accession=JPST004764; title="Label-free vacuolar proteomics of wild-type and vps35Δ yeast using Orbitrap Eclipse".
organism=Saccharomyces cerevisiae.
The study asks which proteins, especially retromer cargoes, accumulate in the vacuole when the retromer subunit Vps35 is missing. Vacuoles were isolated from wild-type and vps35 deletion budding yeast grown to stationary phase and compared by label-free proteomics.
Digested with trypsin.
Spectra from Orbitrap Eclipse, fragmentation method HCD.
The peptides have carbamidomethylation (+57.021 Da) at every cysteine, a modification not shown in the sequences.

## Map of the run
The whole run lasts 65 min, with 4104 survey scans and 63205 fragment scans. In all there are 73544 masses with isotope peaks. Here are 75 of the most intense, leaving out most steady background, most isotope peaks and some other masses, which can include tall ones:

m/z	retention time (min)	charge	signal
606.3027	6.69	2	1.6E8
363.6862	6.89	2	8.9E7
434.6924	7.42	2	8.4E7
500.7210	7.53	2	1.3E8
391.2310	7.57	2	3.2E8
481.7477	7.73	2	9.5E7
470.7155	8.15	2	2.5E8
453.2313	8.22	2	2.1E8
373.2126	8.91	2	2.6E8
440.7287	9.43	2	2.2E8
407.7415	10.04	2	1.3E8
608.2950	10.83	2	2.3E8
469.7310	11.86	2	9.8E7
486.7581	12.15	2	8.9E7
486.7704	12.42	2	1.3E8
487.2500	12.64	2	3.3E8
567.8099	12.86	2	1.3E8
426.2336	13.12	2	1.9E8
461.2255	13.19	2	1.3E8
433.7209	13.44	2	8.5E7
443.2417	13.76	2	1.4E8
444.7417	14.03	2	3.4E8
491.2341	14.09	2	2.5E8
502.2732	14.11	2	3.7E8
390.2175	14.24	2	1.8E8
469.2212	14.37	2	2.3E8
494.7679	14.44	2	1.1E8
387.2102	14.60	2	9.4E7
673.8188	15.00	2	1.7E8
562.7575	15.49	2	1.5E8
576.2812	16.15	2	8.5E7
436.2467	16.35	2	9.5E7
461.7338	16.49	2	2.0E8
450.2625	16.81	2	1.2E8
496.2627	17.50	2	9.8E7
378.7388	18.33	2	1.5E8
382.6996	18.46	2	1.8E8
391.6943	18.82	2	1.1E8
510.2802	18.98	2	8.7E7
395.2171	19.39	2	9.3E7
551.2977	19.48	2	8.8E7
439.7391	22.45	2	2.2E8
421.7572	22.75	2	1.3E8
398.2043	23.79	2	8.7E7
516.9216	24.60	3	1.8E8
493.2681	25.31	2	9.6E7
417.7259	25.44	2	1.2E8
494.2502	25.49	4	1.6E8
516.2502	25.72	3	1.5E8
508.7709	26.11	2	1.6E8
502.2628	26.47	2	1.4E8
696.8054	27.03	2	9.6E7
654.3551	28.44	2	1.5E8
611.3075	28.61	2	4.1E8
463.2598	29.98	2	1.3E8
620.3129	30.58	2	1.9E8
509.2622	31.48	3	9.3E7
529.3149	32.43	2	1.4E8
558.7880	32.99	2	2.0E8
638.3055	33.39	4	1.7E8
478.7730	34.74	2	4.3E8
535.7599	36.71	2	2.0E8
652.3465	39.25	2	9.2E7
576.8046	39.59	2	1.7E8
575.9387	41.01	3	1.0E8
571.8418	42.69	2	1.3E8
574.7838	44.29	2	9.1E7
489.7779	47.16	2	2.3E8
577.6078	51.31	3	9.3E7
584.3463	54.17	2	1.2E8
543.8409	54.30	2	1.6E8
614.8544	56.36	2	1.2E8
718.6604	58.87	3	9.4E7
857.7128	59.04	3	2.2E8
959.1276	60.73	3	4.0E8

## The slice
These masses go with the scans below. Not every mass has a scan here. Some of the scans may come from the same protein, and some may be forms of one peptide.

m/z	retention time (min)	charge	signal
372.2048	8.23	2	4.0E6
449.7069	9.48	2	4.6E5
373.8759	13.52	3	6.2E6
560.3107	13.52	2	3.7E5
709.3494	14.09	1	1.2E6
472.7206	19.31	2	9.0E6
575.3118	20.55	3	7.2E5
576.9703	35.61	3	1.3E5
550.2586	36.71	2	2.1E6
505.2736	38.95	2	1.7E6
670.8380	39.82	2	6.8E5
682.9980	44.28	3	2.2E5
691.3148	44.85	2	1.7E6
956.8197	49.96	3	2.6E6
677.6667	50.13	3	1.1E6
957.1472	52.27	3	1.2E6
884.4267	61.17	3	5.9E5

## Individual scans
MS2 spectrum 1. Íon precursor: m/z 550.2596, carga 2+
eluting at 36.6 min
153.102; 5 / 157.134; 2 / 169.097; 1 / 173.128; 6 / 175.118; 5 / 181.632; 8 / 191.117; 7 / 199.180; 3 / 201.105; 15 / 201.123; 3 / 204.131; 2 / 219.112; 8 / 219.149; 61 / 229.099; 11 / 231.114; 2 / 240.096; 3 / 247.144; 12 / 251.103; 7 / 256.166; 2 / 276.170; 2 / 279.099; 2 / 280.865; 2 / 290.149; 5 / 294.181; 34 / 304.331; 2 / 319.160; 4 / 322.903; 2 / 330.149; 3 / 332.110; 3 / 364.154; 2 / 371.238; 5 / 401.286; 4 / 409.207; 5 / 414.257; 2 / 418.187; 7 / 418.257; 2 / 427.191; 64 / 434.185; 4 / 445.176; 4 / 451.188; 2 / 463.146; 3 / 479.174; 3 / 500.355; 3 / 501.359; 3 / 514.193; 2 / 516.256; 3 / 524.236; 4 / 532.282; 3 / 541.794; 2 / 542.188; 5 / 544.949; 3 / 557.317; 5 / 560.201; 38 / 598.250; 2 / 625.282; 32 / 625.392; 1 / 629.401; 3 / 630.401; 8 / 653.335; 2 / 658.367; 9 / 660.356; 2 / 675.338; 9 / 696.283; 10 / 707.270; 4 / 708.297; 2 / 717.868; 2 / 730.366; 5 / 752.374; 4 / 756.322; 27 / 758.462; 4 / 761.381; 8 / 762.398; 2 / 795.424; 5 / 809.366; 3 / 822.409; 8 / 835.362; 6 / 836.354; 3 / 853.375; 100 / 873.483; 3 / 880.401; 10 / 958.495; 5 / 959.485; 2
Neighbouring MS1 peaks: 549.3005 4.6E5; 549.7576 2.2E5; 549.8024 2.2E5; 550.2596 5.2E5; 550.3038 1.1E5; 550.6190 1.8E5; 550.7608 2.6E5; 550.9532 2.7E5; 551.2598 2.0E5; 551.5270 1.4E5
Peptide candidates: {"FVPMTDDFK": 0.99}
What each peak is:
ion	m/z
y2	294.18
y3	409.21
y4	524.24
y5	625.28
y6	756.32
y7	853.38
y7 2+	427.19
b2	247.14
y2-H2O	276.17
y7-H2O	835.36
y7-NH3	836.35
y7-H2O 2+	418.19
a2	219.15
int PM-CO	201.11
int PM	229.10
int PMT	330.15
int TDD	332.11
int PMTD	445.18
int MTDD	463.15
int TDDF	479.17
int PMTDD	560.20
int PMTDDF	707.27
Likely co-fragmented peptide: KSDFTLYHTWPVR, 3+, precursor 550.62. Ions: y1 175.12, y3 371.24, y4 557.32, y5 658.37, y6 795.42, y7 958.50

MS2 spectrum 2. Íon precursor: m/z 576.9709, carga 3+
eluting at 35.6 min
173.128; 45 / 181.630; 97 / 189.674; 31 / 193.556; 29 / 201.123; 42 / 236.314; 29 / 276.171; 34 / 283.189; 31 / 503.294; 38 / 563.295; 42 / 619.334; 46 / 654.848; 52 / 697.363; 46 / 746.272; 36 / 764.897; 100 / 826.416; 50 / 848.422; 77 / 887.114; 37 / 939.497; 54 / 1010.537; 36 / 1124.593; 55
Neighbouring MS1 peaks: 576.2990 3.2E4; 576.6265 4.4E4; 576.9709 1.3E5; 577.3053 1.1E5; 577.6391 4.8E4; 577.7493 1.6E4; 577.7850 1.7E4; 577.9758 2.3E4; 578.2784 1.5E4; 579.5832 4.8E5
Peptide candidates: {"VTGYALNALEGHSQLR": 0.99}
What each peak is:
ion	m/z
y4	503.29
y6	697.36
y7	826.42
y8	939.50
y9	1010.54
y10	1124.59
y11 2+	619.33
y12 2+	654.85
y14 2+	764.90
b2	201.12
a2	173.13

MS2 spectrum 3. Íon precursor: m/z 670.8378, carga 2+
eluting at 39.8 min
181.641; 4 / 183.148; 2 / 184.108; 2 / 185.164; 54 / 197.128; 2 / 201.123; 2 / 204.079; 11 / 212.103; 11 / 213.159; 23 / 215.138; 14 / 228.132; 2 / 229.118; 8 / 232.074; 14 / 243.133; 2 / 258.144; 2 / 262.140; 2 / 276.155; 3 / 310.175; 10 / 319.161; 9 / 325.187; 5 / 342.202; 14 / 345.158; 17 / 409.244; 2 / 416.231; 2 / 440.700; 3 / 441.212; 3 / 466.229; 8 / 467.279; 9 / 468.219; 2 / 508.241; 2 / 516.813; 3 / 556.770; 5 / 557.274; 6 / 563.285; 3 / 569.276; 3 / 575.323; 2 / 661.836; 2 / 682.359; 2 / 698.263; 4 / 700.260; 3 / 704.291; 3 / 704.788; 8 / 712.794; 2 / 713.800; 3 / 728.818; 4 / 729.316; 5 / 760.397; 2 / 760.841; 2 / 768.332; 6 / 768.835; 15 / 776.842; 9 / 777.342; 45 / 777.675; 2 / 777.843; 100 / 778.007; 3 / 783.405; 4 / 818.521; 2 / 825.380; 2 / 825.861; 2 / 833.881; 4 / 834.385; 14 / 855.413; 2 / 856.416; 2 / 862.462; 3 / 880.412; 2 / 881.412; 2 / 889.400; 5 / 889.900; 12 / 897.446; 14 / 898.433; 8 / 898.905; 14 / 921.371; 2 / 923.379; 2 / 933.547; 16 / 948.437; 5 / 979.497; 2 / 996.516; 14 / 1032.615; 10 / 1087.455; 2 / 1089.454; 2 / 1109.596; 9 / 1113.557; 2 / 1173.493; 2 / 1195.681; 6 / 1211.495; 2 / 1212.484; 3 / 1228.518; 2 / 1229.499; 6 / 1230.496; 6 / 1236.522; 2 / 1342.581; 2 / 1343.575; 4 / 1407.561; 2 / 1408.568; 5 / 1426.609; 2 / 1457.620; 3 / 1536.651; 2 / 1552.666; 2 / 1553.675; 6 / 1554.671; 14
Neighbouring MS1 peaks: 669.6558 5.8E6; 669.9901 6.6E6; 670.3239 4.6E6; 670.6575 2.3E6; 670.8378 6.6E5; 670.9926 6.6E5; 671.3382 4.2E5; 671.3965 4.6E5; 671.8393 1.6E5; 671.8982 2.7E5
Peptide candidates: {"CALVNTIQMYK": 0.90}
What each peak is:
ion	m/z
y2	310.18
y3	441.21
y4	569.28
y5	682.36
y6	783.41
y7	897.45
y8	996.52
y9	1109.60
b2	232.07
b3	345.16
y8-NH3	979.50
a2	204.08
p-H2O 2+	661.84

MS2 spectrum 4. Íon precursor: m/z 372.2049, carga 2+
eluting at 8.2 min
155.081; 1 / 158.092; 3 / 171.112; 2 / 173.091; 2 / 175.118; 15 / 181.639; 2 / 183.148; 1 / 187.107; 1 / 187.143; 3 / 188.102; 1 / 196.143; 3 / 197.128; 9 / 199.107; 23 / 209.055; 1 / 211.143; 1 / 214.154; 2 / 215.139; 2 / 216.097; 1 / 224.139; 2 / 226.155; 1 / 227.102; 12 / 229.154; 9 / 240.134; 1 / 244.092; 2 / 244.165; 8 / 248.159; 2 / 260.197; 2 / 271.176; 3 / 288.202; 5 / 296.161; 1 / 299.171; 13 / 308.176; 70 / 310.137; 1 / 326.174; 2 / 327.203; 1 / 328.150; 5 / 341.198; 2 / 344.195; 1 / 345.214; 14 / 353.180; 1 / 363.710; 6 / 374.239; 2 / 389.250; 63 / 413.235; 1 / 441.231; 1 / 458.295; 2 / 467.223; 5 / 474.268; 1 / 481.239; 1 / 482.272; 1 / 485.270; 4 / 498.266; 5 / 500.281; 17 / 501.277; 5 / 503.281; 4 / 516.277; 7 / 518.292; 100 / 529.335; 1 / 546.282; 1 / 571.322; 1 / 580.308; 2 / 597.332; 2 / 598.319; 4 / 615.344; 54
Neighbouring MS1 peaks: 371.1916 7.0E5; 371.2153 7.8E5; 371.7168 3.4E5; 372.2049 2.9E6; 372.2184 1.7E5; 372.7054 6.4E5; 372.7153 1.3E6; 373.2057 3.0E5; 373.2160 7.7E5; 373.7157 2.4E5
Peptide candidates: {"GAPETIR": 0.99}
What each peak is:
ion	m/z
y1	175.12
y2	288.20
y3	389.25
y4	518.29
y5	615.34
y5 2+	308.18
y1-NH3	158.09
y2-NH3	271.18
y4-H2O	500.28
y5-H2O	597.33
y5-NH3	598.32
y5-H2O 2+	299.17
int TI-CO	187.14
int TI-H2O	197.13
int PE-CO	199.11
int TI	215.14
int PE	227.10
int PET-H2O	310.14
int PET	328.15
int PETI	441.23

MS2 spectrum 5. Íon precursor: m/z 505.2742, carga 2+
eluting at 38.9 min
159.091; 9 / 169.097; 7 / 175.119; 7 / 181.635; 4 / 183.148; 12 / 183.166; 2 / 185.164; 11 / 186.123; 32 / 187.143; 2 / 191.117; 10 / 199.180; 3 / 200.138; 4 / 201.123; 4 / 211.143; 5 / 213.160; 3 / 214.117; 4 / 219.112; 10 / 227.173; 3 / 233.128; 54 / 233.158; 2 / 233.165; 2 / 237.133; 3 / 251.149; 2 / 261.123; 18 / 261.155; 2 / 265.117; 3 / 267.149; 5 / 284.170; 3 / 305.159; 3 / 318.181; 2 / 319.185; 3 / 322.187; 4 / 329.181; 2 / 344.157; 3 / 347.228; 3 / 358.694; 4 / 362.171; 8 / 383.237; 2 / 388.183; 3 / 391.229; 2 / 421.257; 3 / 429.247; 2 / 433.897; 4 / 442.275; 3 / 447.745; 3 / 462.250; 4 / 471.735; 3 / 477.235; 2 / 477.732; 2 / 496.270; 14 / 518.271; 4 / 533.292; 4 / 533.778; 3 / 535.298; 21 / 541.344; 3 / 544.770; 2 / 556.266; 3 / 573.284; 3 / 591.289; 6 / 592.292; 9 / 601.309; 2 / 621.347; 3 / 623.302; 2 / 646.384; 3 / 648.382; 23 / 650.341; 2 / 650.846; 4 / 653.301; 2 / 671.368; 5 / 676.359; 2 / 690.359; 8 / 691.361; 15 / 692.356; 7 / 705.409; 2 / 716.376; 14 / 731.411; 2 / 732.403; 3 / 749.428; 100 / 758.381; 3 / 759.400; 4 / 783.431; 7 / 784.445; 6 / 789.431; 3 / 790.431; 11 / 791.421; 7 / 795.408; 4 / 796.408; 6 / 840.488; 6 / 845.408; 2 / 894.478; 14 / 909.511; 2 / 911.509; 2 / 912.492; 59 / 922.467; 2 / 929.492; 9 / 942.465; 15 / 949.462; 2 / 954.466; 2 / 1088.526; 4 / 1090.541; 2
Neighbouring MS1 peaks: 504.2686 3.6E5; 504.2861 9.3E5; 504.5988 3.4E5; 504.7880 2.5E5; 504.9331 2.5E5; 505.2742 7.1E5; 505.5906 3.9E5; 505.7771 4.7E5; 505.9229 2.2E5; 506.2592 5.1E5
Peptide candidates: {"PYTINVFR": 0.99}
What each peak is:
ion	m/z
y1	175.12
y2	322.19
y3	421.26
y4	535.30
y5	648.38
y6	749.43
y7	912.49
b2	261.12
b3	362.17
y2-NH3	305.16
y4-NH3	518.27
y6-NH3	732.40
y7-H2O	894.48
y7-H2O 2+	447.75
b3-H2O	344.16
a2	233.13
p-H2O 2+	496.27
int NV-CO	186.12
int NV	214.12
int YT	265.12
int TIN	329.18

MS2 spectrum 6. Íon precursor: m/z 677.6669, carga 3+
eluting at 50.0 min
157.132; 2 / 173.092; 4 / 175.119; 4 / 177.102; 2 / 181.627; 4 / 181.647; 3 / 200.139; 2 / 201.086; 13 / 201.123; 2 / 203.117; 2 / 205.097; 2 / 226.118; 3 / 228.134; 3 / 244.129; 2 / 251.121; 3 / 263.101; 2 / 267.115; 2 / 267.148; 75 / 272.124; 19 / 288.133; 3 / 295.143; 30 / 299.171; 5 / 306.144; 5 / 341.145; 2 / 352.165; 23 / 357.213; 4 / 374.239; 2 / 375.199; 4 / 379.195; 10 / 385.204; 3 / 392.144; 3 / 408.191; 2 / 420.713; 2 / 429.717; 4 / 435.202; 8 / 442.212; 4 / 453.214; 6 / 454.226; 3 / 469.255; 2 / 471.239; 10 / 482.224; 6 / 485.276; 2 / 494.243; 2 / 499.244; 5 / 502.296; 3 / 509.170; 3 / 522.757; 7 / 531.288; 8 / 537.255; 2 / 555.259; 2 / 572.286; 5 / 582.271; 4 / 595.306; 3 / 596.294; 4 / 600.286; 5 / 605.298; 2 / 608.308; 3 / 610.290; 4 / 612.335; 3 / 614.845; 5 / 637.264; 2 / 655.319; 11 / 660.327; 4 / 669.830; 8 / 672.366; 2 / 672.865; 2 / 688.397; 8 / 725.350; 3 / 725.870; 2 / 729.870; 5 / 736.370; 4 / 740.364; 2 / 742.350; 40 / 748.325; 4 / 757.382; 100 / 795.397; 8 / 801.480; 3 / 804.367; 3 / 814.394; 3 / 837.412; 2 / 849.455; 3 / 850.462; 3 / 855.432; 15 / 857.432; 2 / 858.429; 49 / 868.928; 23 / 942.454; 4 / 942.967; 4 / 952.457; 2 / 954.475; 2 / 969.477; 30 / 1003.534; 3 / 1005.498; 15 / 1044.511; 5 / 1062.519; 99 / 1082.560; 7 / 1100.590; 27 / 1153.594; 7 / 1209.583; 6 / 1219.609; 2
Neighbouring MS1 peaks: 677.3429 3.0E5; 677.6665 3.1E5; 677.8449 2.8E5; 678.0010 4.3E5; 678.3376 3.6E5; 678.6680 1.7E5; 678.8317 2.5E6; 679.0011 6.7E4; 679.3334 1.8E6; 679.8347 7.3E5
Peptide candidates: {"FFFMDDKPSDISVQQVK": 0.99}
What each peak is:
ion	m/z
y3	374.24
y4	502.30
y6	688.40
y7	801.48
y9	1003.53
y10	1100.59
y11 2+	614.85
y12 2+	672.37
y13 2+	729.87
y14 2+	795.40
y15 2+	868.93
y16 2+	942.45
b2	295.14
b3	442.21
y3-NH3	357.21
a2	267.15
int FMDD	509.17
y12 2+ isotope	672.87

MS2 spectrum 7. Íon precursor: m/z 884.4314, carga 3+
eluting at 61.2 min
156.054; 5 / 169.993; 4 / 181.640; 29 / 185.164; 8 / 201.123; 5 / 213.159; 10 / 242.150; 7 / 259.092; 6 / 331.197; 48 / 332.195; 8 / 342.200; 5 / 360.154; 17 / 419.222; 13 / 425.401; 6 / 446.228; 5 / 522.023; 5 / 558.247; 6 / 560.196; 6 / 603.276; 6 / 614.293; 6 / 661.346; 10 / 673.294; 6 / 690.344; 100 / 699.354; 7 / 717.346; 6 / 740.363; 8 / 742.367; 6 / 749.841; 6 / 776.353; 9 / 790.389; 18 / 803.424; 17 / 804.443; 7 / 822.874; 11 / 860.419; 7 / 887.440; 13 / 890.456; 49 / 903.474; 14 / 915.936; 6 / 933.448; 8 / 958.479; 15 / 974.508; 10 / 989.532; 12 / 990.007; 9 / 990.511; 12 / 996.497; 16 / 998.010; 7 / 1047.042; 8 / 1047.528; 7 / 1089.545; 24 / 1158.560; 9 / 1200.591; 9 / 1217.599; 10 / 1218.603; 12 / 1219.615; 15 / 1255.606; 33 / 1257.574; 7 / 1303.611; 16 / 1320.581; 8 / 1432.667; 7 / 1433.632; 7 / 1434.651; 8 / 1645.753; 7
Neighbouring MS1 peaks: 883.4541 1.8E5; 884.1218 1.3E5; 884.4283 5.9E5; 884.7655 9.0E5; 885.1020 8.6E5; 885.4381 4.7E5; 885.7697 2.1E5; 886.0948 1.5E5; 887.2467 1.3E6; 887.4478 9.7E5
Peptide candidates: {"SDDNQLLFRDVEETVSIPFDPSK": 0.99}
What each peak is:
ion	m/z
y3	331.20
y4	446.23
y6	690.34
y7	803.42
y8	890.46
y9	989.53
y11	1219.62
y17 2+	990.01
b5	560.20
b8	933.45
b9	1089.55
b11	1303.61
b12	1432.67
b14-NH3	1645.75
b14-H2O 2+	822.87
b16-H2O 2+	915.94
b21-H2O 2+	1200.59
int TV	201.12
int QL	242.15
int EE	259.09
int PFD	360.15
y17 2+ isotope	990.51
Likely co-fragmented peptide: ELAHYLLSLDNQPEAAFASPFYR, 3+, precursor 884.77. Ions: b5 614.29, y7 887.44, y8 958.48, y10 1158.56, y11 1255.61

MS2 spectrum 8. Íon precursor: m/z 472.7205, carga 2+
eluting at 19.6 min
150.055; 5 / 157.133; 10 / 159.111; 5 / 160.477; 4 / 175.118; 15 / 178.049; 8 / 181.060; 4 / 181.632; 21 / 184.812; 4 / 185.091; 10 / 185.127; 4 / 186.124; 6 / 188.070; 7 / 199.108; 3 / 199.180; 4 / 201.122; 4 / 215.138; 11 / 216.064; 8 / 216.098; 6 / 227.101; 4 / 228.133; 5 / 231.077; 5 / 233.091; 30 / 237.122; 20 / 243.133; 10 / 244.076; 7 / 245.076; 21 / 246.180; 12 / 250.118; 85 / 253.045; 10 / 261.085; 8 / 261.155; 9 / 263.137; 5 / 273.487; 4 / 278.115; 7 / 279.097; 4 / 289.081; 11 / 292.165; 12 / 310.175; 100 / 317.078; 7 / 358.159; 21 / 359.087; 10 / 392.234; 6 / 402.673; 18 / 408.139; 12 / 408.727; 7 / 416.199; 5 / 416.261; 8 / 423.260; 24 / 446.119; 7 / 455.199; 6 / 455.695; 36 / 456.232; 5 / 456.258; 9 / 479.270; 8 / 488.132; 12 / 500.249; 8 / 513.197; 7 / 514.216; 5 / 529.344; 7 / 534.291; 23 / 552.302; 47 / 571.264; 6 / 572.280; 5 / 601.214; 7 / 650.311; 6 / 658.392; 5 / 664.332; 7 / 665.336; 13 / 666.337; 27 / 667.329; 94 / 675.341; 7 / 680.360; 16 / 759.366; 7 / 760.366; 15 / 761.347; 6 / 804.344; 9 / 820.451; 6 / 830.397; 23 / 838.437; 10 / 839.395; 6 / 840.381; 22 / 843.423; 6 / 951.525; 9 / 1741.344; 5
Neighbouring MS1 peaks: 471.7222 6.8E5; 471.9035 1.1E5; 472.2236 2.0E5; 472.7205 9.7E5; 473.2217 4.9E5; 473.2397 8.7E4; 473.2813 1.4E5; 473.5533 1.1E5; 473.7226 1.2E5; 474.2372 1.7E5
Peptide candidates: {"NYDEIYK": 0.99}
What each peak is:
ion	m/z
y2	310.18
y3	423.26
y4	552.30
y5	667.33
y6	830.40
b2	278.12
y2-H2O	292.17
y4-H2O	534.29
b2-NH3	261.09
a2	250.12
int DEI	358.16
int YDE	408.14

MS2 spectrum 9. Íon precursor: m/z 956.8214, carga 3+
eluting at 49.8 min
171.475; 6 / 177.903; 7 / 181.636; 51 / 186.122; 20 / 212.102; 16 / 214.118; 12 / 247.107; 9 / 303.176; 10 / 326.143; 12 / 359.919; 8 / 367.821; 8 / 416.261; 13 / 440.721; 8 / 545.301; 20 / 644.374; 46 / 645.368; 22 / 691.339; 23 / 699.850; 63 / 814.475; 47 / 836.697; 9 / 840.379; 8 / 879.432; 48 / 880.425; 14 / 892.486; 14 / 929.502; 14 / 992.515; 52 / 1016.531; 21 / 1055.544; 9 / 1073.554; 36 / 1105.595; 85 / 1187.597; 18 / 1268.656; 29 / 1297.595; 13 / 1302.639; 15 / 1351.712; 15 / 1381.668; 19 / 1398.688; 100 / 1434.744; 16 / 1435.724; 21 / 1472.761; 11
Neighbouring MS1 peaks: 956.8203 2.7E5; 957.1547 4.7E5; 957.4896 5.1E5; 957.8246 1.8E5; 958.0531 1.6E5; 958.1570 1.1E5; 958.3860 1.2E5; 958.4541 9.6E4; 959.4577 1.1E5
Peptide candidates: {"NVNEATHILIYTTPNNGSDGIVEIQR": 0.99}
What each peak is:
ion	m/z
y2	303.18
y3	416.26
y4	545.30
y5	644.37
y7	814.48
y8	929.50
y9	1016.53
y10	1073.55
y11	1187.60
y13	1398.69
y13 2+	699.85
b2	214.12
b8	879.43
b9	992.52
b10	1105.60
b11	1268.66
y10-H2O	1055.54
y13-NH3	1381.67
y13-NH3 2+	691.34
a2	186.12
int PN	212.10
int PNN	326.14

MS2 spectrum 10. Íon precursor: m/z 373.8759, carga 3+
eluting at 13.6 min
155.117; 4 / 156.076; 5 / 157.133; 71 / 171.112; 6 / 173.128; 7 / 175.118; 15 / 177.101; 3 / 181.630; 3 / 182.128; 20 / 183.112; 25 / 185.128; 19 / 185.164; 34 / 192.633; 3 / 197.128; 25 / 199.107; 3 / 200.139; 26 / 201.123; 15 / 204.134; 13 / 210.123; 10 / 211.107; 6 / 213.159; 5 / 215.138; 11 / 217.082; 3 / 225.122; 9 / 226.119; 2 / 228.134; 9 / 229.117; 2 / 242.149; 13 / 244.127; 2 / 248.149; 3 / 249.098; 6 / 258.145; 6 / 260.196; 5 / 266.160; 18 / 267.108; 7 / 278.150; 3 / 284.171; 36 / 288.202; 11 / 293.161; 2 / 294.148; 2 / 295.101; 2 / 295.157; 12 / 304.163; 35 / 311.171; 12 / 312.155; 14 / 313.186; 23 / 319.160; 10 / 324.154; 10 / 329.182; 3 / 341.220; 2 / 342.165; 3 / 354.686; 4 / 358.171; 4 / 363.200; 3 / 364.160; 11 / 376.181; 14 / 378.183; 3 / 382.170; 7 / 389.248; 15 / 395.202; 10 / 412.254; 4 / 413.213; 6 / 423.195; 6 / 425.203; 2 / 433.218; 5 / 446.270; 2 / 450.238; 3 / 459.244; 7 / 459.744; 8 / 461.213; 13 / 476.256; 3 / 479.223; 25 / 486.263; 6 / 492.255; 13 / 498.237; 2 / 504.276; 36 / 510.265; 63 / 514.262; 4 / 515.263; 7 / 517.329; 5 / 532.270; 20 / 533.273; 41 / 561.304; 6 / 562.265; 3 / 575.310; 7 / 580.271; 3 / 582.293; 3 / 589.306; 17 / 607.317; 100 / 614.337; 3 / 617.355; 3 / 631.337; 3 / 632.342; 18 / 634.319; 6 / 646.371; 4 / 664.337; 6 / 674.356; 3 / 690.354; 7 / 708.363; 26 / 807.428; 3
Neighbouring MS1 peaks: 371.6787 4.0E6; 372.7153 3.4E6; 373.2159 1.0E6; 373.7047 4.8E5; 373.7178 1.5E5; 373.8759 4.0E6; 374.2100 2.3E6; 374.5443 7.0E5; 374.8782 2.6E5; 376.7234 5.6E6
Peptide candidates: {"ALQVTPPEHK": 0.99}
What each peak is:
ion	m/z
y2	284.17
y3	413.21
y4	510.27
y5	607.32
y5 2+	304.16
y6	708.36
y6 2+	354.69
y7	807.43
b2	185.13
b3	313.19
b4	412.25
y2-H2O	266.16
y3-H2O	395.20
y4-H2O	492.26
y5-H2O	589.31
y5-H2O 2+	295.16
y6-H2O	690.35
y8-H2O 2+	459.24
a2	157.13
int QVT-H2O	311.17
int PPE	324.15
int QVT	329.18
int LQV	341.22
int PEH	364.16
int TPPE	425.20
int PPEH	461.21
y8-H2O 2+ isotope	459.74

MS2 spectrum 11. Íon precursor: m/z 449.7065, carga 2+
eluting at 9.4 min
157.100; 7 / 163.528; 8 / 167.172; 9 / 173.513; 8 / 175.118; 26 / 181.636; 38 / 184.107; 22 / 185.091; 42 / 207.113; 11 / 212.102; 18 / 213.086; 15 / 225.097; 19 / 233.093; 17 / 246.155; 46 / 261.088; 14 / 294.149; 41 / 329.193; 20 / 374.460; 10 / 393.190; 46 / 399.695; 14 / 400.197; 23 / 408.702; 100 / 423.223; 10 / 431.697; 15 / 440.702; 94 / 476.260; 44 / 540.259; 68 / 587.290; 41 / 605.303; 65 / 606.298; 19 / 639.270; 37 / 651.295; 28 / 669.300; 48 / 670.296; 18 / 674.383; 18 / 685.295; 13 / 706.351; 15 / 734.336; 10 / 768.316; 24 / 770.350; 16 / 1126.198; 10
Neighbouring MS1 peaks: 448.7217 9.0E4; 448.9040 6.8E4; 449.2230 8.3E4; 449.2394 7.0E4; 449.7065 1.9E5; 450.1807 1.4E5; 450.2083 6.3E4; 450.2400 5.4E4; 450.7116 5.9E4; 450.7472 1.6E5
Peptide candidates: {"QTEFM(ox)AR": 0.99}
What each peak is:
ion	m/z
y1	175.12
y2	246.16
y3	393.19
y4	540.26
y5	669.30
y6	770.35
y3-CH4SO	329.19
y4-CH4SO	476.26
y5-CH4SO	605.30
y5-H2O	651.30
y6-CH4SO	706.35
b2-H2O	212.10
b2-NH3	213.09
p-H2O 2+	440.70

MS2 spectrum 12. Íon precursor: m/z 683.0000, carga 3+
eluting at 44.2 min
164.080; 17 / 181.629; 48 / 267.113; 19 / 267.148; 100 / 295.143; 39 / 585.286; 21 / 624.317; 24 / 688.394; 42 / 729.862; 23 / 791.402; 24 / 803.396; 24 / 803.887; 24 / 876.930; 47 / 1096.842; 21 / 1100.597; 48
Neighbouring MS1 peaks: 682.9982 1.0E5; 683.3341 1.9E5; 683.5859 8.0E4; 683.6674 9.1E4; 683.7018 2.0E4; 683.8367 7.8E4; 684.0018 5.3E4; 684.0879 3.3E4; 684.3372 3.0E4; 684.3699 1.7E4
Compared with scan 6, the neutral mass is about 16.00 Da heavier. Recurring here: that scan's b2, y6, y10 and y13 2+. Shifted by that mass, divided by the ion's charge: that scan's y14 2+ to 803.40, y15 2+ to 876.93.
Peptide candidates: {"FFFM(ox)DDKPSDISVQQVK": 0.90}
What each peak is:
ion	m/z
y6	688.39
y10	1100.60
y13 2+	729.86
y14 2+	803.40
y15 2+	876.93
b2	295.14
a2	267.15

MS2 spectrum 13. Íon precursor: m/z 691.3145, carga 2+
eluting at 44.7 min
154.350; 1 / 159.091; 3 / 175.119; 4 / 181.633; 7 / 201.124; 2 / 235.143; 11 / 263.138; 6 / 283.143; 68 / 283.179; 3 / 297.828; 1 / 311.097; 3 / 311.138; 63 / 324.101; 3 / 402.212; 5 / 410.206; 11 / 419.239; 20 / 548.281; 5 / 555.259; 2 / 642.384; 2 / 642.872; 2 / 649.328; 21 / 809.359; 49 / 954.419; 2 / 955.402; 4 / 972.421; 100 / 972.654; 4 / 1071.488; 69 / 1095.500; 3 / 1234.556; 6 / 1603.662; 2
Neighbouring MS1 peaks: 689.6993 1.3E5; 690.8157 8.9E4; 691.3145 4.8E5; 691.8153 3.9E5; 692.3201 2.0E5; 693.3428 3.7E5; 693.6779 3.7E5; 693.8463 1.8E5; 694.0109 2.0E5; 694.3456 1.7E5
Peptide candidates: {"FYVYCTEPFR": 0.99}
What each peak is:
ion	m/z
y1	175.12
y3	419.24
y4	548.28
y5	649.33
y6	809.36
y7	972.42
y8	1071.49
y9	1234.56
b2	311.14
b3	410.21
y3-NH3	402.21
y7-H2O	954.42
y7-NH3	955.40
b4-H2O	555.26
a2	283.14
int YV-CO	235.14
int YV	263.14
int YC	324.10

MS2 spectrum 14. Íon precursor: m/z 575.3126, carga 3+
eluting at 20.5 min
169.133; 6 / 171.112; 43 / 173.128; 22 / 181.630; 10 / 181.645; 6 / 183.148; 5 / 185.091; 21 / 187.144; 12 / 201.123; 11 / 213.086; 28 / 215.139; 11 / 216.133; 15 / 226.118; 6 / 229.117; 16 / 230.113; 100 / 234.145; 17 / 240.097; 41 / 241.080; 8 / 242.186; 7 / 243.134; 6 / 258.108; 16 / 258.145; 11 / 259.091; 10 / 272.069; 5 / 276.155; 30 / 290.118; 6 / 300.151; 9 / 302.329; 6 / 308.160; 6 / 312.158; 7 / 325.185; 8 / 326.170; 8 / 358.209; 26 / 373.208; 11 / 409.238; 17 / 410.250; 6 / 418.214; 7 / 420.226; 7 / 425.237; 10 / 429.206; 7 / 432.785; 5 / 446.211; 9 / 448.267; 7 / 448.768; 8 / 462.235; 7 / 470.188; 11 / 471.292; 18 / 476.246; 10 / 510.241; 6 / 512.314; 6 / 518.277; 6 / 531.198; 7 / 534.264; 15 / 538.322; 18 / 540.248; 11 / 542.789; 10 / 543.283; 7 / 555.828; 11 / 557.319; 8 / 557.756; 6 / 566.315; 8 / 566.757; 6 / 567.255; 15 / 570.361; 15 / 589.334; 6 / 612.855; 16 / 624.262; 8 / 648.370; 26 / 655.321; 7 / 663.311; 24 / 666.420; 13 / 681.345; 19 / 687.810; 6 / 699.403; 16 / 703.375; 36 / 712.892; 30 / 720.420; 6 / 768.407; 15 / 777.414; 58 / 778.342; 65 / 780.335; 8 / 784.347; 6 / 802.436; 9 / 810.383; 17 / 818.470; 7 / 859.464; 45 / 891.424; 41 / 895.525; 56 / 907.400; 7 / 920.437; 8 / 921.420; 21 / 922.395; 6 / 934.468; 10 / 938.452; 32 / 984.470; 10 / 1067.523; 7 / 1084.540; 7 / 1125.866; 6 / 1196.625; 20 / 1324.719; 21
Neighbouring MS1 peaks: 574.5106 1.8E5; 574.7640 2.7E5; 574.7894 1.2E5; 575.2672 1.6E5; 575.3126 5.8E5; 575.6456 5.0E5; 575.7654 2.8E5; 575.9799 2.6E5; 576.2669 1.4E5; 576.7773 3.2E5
Peptide candidates: {"AVEEANSKPVEVIKPN": 0.99}
What each peak is:
ion	m/z
y2	230.11
y3	358.21
y4	471.29
y5	570.36
y6	699.40
y8	895.53
y8 2+	448.27
y9 2+	512.31
y10 2+	555.83
y11 2+	612.86
y12 2+	648.37
y13 2+	712.89
y14 2+	777.41
b2	171.11
y2-NH3	213.09
y14-H2O 2+	768.41
int PVE-H2O	308.16
int PVE	326.17
int PVEV	425.24
int PVEVI	538.32
int PVEVIK	666.42

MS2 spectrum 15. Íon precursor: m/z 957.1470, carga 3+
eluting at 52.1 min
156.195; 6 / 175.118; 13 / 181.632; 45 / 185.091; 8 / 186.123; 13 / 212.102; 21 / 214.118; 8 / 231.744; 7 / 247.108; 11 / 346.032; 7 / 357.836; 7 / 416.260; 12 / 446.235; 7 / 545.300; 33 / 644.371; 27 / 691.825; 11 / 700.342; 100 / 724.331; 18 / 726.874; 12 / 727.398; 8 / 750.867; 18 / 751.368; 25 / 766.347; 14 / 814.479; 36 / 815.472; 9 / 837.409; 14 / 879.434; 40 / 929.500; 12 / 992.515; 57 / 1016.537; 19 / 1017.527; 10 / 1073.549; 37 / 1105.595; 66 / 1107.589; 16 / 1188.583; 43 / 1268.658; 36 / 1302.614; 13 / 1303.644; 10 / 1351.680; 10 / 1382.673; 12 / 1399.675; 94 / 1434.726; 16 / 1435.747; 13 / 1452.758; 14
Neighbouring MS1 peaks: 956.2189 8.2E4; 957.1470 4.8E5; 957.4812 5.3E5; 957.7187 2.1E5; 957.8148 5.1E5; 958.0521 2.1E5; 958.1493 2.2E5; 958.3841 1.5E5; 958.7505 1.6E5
Relative to scan 9, this peptide measures about 0.98 Da heavier. Shared peaks include that scan's b11, y3, y4, y5, y7, y8, y9 and y10. Moved by the same mass, divided by the ion's charge: that scan's y11 to 1188.58, y13 to 1399.68, y13 2+ to 700.34.
Peptide candidates: {"NVNEATHILIYTTPNN(deam)GSDGIVEIQR": 0.98}
What each peak is:
ion	m/z
y1	175.12
y3	416.26
y4	545.30
y5	644.37
y7	814.48
y8	929.50
y9	1016.54
y10	1073.55
y11	1188.58
y12	1302.61
y13	1399.68
y13 2+	700.34
y14 2+	750.87
b2	214.12
b7	766.35
b8	879.43
b9	992.52
b10	1105.60
b11	1268.66
y13-NH3 2+	691.83
b13-H2O	1452.76
b13-H2O 2+	726.87
a2	186.12
int PN	212.10
y14 2+ isotope	751.37

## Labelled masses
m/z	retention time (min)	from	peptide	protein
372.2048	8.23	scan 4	GAPETIR	SPF1
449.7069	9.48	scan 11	QTEFM(ox)AR	SPF1
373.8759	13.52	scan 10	ALQVTPPEHK	SPF1
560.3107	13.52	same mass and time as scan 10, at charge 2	ALQVTPPEHK	SPF1
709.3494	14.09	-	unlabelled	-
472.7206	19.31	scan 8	NYDEIYK	SPF1
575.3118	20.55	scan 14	AVEEANSKPVEVIKPN	SPF1
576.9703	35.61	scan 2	VTGYALNALEGHSQLR	SPF1
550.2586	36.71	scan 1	FVPMTDDFK	SPF1
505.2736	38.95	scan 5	PYTINVFR	SPF1
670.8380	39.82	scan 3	CALVNTIQMYK	SPF1
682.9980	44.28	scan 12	FFFM(ox)DDKPSDISVQQVK	SPF1
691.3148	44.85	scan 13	FYVYCTEPFR	SPF1
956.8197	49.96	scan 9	NVNEATHILIYTTPNNGSDGIVEIQR	SPF1
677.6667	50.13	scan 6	FFFMDDKPSDISVQQVK	SPF1
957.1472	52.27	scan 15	NVNEATHILIYTTPNN(deam)GSDGIVEIQR	SPF1
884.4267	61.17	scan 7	SDDNQLLFRDVEETVSIPFDPSK	SPF1

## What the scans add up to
- Scans 1, 2, 3, 4, 5, 6, 7, 8, 9, 10, 11, 12, 13, 14 and 15: 13 peptides of Endoplasmic reticulum transmembrane helix translocase (SPF1, P39986). These scans cover residues 92-117, 253-260, 345-354, 465-474, 605-611, 620-626, 727-749, 765-780, 860-866, 909-924, 983-993, 1164-1172 and 1195-1211 of its 1215 residues.